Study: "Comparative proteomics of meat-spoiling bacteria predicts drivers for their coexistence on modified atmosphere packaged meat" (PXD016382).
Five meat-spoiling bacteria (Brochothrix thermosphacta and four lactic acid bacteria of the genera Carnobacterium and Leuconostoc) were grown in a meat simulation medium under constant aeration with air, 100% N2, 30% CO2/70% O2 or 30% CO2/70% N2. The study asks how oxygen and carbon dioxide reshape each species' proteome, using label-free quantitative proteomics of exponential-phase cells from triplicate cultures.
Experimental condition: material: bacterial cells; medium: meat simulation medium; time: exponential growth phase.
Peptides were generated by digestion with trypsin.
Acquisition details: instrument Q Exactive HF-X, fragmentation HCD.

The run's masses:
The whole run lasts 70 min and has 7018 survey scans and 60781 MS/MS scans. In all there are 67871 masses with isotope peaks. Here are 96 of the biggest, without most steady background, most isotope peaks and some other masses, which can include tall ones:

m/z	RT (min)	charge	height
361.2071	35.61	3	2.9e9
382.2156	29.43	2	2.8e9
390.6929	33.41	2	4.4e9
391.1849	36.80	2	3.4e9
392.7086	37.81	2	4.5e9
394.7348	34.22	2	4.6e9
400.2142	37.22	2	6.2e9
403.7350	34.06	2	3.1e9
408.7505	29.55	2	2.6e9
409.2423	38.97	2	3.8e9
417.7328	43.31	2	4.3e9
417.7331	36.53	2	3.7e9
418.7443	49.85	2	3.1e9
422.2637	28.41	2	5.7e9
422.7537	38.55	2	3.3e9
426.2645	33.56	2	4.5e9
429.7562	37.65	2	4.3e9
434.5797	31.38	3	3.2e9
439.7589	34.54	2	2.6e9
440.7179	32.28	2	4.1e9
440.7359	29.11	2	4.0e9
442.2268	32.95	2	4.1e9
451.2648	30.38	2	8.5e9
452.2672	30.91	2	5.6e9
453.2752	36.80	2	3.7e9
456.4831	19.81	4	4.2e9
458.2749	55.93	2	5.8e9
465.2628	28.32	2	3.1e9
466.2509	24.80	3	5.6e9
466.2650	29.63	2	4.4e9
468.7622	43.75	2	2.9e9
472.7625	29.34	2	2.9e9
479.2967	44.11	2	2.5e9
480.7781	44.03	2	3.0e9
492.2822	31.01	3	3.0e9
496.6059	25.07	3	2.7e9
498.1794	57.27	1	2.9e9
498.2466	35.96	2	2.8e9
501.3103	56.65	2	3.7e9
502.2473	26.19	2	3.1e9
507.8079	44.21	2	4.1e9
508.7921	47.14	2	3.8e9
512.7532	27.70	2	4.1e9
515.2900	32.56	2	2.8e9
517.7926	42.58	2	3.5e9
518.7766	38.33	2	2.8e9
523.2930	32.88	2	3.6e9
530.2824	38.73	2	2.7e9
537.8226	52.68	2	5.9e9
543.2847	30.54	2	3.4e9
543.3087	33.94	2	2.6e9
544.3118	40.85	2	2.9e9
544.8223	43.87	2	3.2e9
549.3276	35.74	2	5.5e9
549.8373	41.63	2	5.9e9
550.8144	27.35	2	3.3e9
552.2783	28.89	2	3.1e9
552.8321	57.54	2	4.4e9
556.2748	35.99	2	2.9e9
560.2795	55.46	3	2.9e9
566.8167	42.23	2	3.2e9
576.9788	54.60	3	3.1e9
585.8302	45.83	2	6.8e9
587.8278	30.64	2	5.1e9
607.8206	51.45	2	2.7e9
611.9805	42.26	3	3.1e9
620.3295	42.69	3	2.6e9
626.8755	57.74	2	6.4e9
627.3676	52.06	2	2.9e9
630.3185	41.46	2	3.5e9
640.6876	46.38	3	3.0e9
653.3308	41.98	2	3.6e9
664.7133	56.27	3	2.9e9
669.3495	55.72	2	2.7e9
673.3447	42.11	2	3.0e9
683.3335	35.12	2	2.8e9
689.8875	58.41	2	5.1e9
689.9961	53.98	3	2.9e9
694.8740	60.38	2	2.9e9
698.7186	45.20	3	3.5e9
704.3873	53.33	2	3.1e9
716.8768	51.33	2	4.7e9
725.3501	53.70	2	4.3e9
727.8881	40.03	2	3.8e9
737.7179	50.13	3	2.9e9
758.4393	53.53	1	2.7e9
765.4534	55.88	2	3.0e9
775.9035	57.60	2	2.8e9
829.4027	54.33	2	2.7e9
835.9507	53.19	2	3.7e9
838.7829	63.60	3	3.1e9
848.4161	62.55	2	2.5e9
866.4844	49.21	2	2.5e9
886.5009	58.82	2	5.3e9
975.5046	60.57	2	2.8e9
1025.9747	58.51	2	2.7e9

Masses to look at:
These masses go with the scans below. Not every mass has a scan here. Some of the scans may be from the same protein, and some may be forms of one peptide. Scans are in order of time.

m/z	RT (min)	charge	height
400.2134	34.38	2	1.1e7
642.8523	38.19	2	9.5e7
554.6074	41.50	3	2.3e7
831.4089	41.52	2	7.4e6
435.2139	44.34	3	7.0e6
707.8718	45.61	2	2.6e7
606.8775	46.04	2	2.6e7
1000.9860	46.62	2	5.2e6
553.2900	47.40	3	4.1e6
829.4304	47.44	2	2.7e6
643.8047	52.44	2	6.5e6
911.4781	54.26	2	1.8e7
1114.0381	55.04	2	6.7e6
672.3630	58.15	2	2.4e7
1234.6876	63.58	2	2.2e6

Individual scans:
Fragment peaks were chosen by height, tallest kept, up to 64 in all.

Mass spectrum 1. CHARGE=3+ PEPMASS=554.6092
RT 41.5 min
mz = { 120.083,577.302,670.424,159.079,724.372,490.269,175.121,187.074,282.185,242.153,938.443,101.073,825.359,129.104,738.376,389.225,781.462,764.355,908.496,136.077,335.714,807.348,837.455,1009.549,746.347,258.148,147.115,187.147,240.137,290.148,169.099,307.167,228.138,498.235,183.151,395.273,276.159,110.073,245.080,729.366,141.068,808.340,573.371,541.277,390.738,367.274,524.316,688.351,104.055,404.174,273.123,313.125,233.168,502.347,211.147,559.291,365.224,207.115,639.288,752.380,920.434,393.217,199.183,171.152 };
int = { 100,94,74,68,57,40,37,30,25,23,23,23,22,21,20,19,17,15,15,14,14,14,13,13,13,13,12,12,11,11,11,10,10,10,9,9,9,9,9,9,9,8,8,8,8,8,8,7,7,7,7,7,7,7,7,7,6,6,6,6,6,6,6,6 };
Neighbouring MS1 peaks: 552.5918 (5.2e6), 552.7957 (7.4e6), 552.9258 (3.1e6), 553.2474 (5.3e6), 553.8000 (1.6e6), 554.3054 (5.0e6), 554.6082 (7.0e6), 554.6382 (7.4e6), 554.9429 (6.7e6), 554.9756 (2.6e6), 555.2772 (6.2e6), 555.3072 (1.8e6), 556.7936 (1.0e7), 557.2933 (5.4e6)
Interpreted peaks:
175.121,y1 +R
290.148,y2 +D
490.269,y4 +TV
577.302,y5 +S
724.372,y6 +F
837.455,y7 +L
908.496,y8 +A
1009.549,y9 +T
738.376,y13 2+
187.074,b2 +DA
825.359,b8
938.443,b9 +L
273.123,y2-NH3
559.291,y5-H2O
729.366,y13-H2O 2+
807.348,b8-H2O
808.340,b8-NH3
404.174,b8-H2O 2+
920.434,b9-H2O
159.079,a2
110.073,imm(H)
120.083,imm(F)
Call: DATNNHTALFSTVDR
Reliability: 0.99
Could also be: none found

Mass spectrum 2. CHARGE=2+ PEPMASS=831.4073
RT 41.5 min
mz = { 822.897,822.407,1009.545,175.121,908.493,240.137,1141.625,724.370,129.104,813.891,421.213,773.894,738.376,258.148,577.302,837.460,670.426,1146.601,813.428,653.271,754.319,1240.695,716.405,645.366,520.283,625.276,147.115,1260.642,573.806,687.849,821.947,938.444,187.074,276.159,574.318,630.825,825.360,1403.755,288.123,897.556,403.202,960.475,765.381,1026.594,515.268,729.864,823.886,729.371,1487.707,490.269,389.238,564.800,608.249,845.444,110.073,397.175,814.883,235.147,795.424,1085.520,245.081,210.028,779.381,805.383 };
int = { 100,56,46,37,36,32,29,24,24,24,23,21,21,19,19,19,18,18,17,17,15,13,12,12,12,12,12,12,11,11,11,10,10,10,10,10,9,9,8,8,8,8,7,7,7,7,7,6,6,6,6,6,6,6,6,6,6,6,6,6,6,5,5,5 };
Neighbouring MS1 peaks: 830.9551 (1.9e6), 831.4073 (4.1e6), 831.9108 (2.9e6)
Same neutral mass as scan 1, at another charge and at about the same time. Shared peaks include that scan's y1, y4, y5, y6, y7, y8, y9 and y13 2+.
Interpreted peaks:
175.121,y1 +R
490.269,y4 +TVD
577.302,y5 +S
724.370,y6 +F
837.460,y7 +L
908.493,y8 +A
1009.545,y9 +T
1146.601,y10 +H
573.806,y10 2+
1260.642,y11 +N
630.825,y11 2+
687.849,y12 2+ +N
738.376,y13 2+ +T
773.894,y14 2+ +A
187.074,b2 +DA
288.123,b3 +T
653.271,b6 +NNH
754.319,b7 +T
825.360,b8 +A
938.444,b9 +L
1085.520,b10 +F
1487.707,b14
564.800,y10-H2O 2+
729.371,y13-H2O 2+
729.864,y13-NH3 2+
765.381,y14-NH3 2+
625.276,a6
822.407,parent-H2O 2+
822.897,parent-NH3 2+
110.073,imm(H)
Call: DATNNHTALFSTVDR
Reliability: 0.99
Could also be: none found

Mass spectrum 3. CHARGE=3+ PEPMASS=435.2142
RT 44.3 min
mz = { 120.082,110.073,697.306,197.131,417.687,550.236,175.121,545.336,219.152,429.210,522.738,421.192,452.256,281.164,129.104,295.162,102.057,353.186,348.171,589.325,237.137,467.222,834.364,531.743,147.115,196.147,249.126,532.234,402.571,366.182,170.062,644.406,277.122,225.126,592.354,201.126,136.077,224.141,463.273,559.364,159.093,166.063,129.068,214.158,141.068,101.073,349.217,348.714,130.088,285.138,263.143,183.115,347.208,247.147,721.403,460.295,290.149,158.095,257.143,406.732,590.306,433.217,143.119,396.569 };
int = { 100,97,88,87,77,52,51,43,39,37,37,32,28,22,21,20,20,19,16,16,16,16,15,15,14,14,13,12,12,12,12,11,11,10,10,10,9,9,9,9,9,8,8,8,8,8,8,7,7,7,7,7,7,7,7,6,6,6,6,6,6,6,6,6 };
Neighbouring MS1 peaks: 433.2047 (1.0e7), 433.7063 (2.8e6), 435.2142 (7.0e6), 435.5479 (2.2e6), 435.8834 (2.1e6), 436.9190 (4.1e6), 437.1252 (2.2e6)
Interpreted peaks:
175.121,y1 +R
290.149,y2 +D
421.192,y3 +M
550.236,y4 +E
697.306,y5 +F
834.364,y6 +H
417.687,y6 2+
467.222,y7 2+ +V
531.743,y8 2+ +E
158.095,y1-NH3
522.738,y8-H2O 2+
224.141,b2-H2O
225.126,b2-NH3
353.186,b3-H2O
452.256,b4-H2O
590.306,b5-NH3
295.162,b5-H2O 2+
433.217,b7-H2O 2+
101.073,a1
214.158,a2
429.210,parent-H2O 3+
237.137,internal-VH
249.126,internal-FE-CO
257.143,internal-HF-CO
277.122,internal-FE
285.138,internal-HF
348.171,internal-EVH-H2O
366.182,internal-EVH
102.057,imm(E)
110.073,imm(H)
120.082,imm(F)
Call: QLEVHFEMDR
Reliability: 0.99
Could also be: none found

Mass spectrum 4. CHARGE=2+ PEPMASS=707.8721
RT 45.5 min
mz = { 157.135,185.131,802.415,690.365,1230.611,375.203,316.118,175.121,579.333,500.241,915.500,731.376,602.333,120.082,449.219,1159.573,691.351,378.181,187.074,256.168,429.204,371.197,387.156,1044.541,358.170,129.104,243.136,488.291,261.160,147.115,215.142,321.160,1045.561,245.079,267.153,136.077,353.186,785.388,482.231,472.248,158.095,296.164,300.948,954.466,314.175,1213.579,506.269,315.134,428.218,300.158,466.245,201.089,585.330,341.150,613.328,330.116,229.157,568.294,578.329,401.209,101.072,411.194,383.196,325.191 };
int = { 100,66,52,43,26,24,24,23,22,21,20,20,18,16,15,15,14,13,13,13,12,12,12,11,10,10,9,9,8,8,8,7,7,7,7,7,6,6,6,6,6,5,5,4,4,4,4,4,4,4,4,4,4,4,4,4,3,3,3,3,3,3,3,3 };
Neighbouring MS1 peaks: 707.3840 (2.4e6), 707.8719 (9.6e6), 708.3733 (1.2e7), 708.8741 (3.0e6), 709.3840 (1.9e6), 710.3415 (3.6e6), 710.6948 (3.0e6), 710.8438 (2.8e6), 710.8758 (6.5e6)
Interpreted peaks:
147.115,y1 +K
261.160,y2 +N
375.203,y3 +N
488.291,y4 +I
602.333,y5 +N
731.376,y6 +E
802.415,y7 +A
915.500,y8 +I
1044.541,y9 +E
1159.573,y10 +D
1230.611,y11 +A
185.131,b2 +AI
256.168,b3 +A
371.197,b4 +D
500.241,b5 +E
613.328,b6 +I
129.104,y1-H2O
785.388,y7-NH3
1213.579,y11-NH3
353.186,b4-H2O
482.231,b5-H2O
157.135,a2
472.248,a5
585.330,a6
187.074,internal-AD
201.089,internal-AE
215.142,internal-EI-CO
243.136,internal-EI
245.079,internal-DE
296.164,internal-EIA-H2O
300.158,internal-IAD
314.175,internal-EIA
315.134,internal-AEN
316.118,internal-ADE
428.218,internal-IAEN
429.204,internal-IADE
Call: AIADEIAENINNK
Reliability: 0.99
Could also be: none found

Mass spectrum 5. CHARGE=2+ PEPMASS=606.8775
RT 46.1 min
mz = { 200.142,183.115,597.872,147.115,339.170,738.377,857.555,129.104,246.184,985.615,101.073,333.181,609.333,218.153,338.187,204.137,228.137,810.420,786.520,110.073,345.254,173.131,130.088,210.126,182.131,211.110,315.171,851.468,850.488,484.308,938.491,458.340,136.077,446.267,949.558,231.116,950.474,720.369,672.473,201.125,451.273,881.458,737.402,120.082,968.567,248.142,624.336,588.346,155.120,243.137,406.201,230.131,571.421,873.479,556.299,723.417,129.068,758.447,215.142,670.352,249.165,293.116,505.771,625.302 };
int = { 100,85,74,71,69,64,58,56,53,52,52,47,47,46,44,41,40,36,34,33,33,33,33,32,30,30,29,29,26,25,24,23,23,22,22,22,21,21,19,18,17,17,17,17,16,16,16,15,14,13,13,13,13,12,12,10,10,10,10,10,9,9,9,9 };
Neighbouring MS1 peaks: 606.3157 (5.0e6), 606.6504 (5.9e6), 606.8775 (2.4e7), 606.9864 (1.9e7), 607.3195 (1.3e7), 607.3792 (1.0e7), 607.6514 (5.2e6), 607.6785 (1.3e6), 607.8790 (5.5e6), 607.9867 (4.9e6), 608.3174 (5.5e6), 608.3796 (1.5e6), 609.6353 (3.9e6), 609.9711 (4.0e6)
Interpreted peaks:
147.115,y1 +K
246.184,y2 +V
345.254,y3 +V
458.340,y4 +L
571.421,y5 +L
672.473,y6 +T
786.520,y7 +N
857.555,y8 +A
985.615,y9 +Q
228.137,b2 +QV
129.104,y1-H2O
130.088,y1-NH3
484.308,y9-H2O 2+
210.126,b2-H2O
211.110,b2-NH3
338.187,b3-H2O
339.170,b3-NH3
625.302,b6-NH3
737.402,b7-H2O
850.488,b8-H2O
851.468,b8-NH3
949.558,b9-H2O
101.073,a1
200.142,a2
597.872,parent-H2O 2+
215.142,internal-TL
Call: QVQANTLLVVK
Reliability: 0.99
Could also be: none found
Probably mixed in: LSHISTGGGASLEYLEGK (3+), giving b2 201.125, y2 204.137, y3 333.181, y4 446.267, b4 451.273, y5 609.333, y6 738.377, b9 810.420, b10 881.458, y8 938.491

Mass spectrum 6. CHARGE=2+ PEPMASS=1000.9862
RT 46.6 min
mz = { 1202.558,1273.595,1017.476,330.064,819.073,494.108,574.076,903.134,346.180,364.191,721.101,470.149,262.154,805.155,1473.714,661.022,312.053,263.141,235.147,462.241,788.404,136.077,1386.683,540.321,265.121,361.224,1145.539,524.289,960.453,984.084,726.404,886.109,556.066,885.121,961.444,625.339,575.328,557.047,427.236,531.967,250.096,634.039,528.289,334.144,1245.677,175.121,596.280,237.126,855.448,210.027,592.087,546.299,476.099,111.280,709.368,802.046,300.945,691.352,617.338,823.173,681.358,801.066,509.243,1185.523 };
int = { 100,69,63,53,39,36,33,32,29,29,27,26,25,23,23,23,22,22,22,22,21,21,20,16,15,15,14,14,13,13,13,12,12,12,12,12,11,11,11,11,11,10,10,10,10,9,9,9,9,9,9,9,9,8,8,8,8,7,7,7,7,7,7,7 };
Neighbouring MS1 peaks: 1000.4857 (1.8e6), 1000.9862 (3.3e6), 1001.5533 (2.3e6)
Interpreted peaks:
175.121,y1 +R
262.154,y2 +S
361.224,y3 +V
524.289,y4 +Y
625.339,y5 +T
788.404,y6 +Y
960.453,y8 +GD
1017.476,y9 +G
509.243,y9 2+
1145.539,y10 +Q
1202.558,y11 +G
1273.595,y12 +A
1386.683,y13 +L
1473.714,y14 +S
263.141,b2 +VY
364.191,b3 +T
1185.523,y11-NH3
346.180,b3-H2O
596.280,b5-H2O
709.368,b6-H2O
235.147,a2
237.126,internal-YT-CO
265.121,internal-YT
136.077,imm(Y)
Call: VYTYSLAGQGGDYTYVSR selected as M+1
Reliability: 0.99
Could also be: none found

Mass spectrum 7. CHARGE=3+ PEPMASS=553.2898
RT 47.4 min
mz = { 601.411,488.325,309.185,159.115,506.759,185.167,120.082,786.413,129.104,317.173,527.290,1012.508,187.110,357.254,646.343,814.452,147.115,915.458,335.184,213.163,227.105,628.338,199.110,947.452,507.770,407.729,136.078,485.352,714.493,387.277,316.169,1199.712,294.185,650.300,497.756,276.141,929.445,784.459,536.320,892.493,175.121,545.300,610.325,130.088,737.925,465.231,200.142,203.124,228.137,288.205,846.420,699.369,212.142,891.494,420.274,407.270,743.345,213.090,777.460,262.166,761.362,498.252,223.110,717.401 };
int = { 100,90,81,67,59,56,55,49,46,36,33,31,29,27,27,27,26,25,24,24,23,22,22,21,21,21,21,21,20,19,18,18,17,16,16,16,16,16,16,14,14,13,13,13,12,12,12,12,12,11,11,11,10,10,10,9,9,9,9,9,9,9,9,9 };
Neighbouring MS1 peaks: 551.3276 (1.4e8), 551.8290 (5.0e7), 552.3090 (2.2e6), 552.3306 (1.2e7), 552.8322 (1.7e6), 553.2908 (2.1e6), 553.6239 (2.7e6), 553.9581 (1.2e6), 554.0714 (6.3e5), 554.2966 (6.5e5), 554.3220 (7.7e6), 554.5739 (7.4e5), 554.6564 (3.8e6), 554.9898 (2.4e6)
Interpreted peaks:
147.115,y1 +K
294.185,y2 +F
407.270,y3 +L
536.320,y4 +E
786.413,y6 +SY
915.458,y7 +E
1012.508,y8 +P
506.759,y8 2+
545.300,b5
646.343,b6 +T
129.104,y1-H2O
130.088,y1-NH3
497.756,y8-H2O 2+
199.110,b2-NH3
527.290,b5-H2O
628.338,b6-H2O
120.082,imm(F)
136.078,imm(Y)
Call: KSDLTTPESYELFK
Reliability: 0.99
Could also be: none found

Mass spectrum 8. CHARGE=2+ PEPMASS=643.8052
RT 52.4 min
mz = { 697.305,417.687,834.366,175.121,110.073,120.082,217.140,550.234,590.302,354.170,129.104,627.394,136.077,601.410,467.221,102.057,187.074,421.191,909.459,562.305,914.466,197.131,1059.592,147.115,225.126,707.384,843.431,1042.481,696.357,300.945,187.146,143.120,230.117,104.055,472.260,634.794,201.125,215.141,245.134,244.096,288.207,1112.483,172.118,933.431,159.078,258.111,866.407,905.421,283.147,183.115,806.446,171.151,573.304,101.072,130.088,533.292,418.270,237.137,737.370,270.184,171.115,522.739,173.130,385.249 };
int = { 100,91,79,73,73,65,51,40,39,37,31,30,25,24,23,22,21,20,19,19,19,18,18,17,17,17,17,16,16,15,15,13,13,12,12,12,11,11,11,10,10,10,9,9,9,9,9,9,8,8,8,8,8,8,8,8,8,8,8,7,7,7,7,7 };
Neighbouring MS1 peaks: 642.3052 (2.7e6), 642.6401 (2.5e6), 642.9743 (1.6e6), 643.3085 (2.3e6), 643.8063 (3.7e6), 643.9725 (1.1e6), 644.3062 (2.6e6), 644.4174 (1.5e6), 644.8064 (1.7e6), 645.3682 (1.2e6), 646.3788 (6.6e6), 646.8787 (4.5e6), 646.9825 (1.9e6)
Relative to scan 3, the neutral mass is about 17.02 Da lighter. Recurring here: that scan's y1, y3, y4, y5, y6, y6 2+ and y7 2+.
Interpreted peaks:
175.121,y1 +R
421.191,y3 +MD
550.234,y4 +E
697.305,y5 +F
834.366,y6 +H
417.687,y6 2+
933.431,y7 +V
467.221,y7 2+
225.126,b2 +[-17.0265]-QL
354.170,b3 +E
590.302,b5 +VH
737.370,b6 +F
866.407,b7 +E
1112.483,b9 +MD
522.739,y8-H2O 2+
197.131,a2
562.305,a5
634.794,parent-H2O 2+
237.137,internal-VH
101.072,imm(Q)
102.057,imm(E)
104.055,imm(M)
110.073,imm(H)
120.082,imm(F)
Call: [-17.0265]-QLEVHFEMDR
Reliability: 0.99
Could also be: none found

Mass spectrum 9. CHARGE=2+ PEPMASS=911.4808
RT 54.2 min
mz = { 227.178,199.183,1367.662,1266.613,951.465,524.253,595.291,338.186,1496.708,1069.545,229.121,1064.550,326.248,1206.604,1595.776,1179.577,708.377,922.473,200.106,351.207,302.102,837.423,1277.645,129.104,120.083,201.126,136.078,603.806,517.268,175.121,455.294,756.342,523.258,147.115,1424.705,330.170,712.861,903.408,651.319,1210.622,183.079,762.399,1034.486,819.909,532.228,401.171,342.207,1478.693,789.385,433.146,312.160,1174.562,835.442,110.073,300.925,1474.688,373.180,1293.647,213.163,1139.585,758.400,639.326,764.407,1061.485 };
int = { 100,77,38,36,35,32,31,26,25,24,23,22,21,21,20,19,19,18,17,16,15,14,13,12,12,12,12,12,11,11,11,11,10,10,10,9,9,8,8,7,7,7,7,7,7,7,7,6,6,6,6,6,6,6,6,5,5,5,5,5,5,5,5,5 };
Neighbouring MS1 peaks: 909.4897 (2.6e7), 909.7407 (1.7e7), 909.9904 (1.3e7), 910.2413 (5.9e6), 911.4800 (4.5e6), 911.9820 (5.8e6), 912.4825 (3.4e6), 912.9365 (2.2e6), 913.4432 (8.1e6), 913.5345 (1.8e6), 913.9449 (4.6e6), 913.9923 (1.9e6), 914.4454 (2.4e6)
Interpreted peaks:
175.121,y1 +R
338.186,y2 +Y
524.253,y4 +GE
595.291,y5 +A
708.377,y6 +L
837.423,y7 +E
951.465,y8 +N
1064.550,y9 +L
1179.577,y10 +D
1266.613,y11 +S
1367.662,y12 +T
1496.708,y13 +E
1595.776,y14 +V
227.178,b2 +LI
326.248,b3 +V
455.294,b4 +E
758.400,b7 +TSD
1478.693,y13-H2O
789.385,y14-H2O 2+
199.183,a2
201.126,internal-VE-CO
213.163,internal-IV
229.121,internal-VE
312.160,internal-VET-H2O
330.170,internal-VET
342.207,internal-IVE
136.078,imm(Y)
Call: LIVETSDLNELAGEYR
Reliability: 0.99
Could also be: none found

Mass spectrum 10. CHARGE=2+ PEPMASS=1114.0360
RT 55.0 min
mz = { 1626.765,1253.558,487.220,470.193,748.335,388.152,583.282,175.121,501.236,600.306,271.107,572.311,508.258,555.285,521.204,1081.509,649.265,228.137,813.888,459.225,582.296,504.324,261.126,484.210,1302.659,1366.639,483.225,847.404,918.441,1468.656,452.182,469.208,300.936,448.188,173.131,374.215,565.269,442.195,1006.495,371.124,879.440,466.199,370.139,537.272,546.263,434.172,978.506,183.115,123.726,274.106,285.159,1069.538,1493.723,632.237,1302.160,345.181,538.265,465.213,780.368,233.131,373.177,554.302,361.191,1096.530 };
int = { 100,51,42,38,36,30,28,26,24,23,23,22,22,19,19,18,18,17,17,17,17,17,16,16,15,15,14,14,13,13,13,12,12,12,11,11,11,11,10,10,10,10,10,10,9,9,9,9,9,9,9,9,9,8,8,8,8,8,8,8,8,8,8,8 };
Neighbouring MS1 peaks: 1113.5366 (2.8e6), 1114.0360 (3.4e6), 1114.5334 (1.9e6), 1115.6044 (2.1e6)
Interpreted peaks:
271.107,y2 +HD
434.172,y3 +Y
521.204,y4 +S
649.265,y5 +Q
748.335,y6 +V
847.404,y7 +V
918.441,y8 +A
1081.509,y9 +Y
1253.558,y11 +GD
1366.639,y12 +I
1626.765,y14 +PY
813.888,y14 2+
228.137,b2 +IN
285.159,b3 +G
501.236,b5 +TD
600.306,b6 +V
632.237,y5-NH3
483.225,b5-H2O
484.210,b5-NH3
582.296,b6-H2O
583.282,b6-NH3
572.311,a6
233.131,internal-PY-CO
261.126,internal-PY
274.106,internal-GTD
373.177,internal-GTDV
388.152,internal-NGTD
546.263,internal-PYIGD
Call: INGTDVPYIGDYAVVQSYHD selected as M+1
Reliability: 0.99
Could also be: none found

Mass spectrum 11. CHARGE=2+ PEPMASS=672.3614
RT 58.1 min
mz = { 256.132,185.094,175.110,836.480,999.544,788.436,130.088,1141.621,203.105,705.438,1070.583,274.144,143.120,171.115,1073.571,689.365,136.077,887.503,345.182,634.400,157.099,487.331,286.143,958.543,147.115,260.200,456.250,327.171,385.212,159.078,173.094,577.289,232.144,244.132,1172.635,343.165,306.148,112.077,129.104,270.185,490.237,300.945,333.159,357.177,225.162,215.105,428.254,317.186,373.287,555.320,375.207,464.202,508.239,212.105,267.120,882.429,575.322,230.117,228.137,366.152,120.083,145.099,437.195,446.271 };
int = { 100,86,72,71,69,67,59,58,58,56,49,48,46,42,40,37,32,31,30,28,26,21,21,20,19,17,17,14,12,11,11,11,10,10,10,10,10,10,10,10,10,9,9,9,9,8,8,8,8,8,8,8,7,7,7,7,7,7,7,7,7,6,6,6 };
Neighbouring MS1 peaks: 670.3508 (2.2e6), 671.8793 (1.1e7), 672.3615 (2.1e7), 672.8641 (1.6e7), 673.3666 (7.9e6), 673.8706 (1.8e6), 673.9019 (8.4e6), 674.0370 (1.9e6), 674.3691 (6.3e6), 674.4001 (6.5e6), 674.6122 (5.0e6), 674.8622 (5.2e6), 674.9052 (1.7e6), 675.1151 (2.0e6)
Interpreted peaks:
147.115,y1 +K
260.200,y2 +L
373.287,y3 +I
487.331,y4 +N
634.400,y5 +F
705.438,y6 +A
836.480,y7 +M
999.544,y8 +Y
1070.583,y9 +A
1141.621,y10 +A
203.105,b2 +TT
274.144,b3 +A
345.182,b4 +A
129.104,y1-H2O
130.088,y1-NH3
185.094,b2-H2O
256.132,b3-H2O
327.171,b4-H2O
490.237,b5-H2O
175.110,a2
317.186,a4
145.099,internal-TA-CO
173.094,internal-TA
228.137,internal-NI
244.132,internal-TAA
306.148,internal-AAY
333.159,internal-AFN
366.152,internal-AYM
375.207,internal-FNI
464.202,internal-MAFN
120.083,imm(F)
136.077,imm(Y)
Call: TTAAYMAFNILK
Reliability: 0.99
Could also be: none found
Probably mixed in: GIVDAVVNETLGR (2+), giving b2 171.115, y2 232.144, b3 270.185, b4 385.212, b5 456.250, b6 555.320, y5 575.322, y6 689.365, y7 788.436, y8 887.503, y9 958.543, y10 1073.571, y11 1172.635

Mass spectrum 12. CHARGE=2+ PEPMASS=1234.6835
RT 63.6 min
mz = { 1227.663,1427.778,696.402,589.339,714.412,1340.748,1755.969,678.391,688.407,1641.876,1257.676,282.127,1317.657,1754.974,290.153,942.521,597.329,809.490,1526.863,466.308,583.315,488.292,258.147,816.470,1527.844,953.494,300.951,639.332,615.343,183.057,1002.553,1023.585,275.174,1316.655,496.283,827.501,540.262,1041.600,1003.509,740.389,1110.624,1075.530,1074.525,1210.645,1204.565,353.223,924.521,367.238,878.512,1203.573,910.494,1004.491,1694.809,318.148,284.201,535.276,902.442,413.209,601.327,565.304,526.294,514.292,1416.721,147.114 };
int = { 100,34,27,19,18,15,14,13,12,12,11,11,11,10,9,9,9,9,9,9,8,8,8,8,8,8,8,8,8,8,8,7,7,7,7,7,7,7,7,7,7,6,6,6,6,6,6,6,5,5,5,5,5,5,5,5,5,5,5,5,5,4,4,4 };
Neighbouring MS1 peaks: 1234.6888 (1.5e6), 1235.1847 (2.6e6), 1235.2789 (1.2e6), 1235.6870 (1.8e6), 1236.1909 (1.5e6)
Interpreted peaks:
147.114,y1 +K
275.174,y2 +Q
488.292,y4 +NV
589.339,y5 +T
688.407,y6 +V
816.470,y7 +Q
1002.553,y8 +W
1227.663,y10 +PQ
1340.748,y11 +L
1427.778,y12 +S
1526.863,y13 +V
1641.876,y14 +D
1754.974,y15 +L
284.201,b3 +GLI
514.292,b5 +TE
615.343,b6 +T
714.412,b7 +V
827.501,b8 +L
942.521,b9 +D
1041.600,b10 +V
258.147,y2-NH3
1210.645,y10-NH3
367.238,b4-H2O
496.283,b5-H2O
597.329,b6-H2O
696.402,b7-H2O
809.490,b8-H2O
924.521,b9-H2O
1023.585,b10-H2O
1110.624,b11-H2O
540.262,internal-PQWQ
639.332,internal-PQWQV
1755.969,y15 isotope
Call: GLITETVLDVSLPQWQVTNVQK
Reliability: 0.90
Could also be: none found

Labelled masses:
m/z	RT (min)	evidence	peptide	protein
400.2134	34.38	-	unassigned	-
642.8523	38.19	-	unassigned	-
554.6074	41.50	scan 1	DATNNHTALFSTVDR	murE
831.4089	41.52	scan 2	DATNNHTALFSTVDR	murE
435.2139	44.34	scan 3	QLEVHFEMDR	murE
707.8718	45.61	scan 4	AIADEIAENINNK	murE
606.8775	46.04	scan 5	QVQANTLLVVK	murE
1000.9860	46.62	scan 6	VYTYSLAGQGGDYTYVSR selected as M+1	murE
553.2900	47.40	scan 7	KSDLTTPESYELFK	murE
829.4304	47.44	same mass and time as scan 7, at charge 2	KSDLTTPESYELFK	murE
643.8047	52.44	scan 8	[-17.0265]-QLEVHFEMDR	murE
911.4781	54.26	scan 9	LIVETSDLNELAGEYR	murE
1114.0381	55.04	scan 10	INGTDVPYIGDYAVVQSYHD selected as M+1	murE
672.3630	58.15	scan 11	TTAAYMAFNILK	murE
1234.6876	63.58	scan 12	GLITETVLDVSLPQWQVTNVQK	murE

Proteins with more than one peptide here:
- Scans 1, 2, 3, 4, 5, 6, 7, 8, 9, 10, 11 and 12: 10 peptides of UDP-N-acetylmuramyl-tripeptide synthetase (murE, A0ABS7V3T1). These scans cover residues 37-47, 63-84, 113-139, 150-163, 256-273, 282-297, 420-442 and 472-491 of its 491 residues.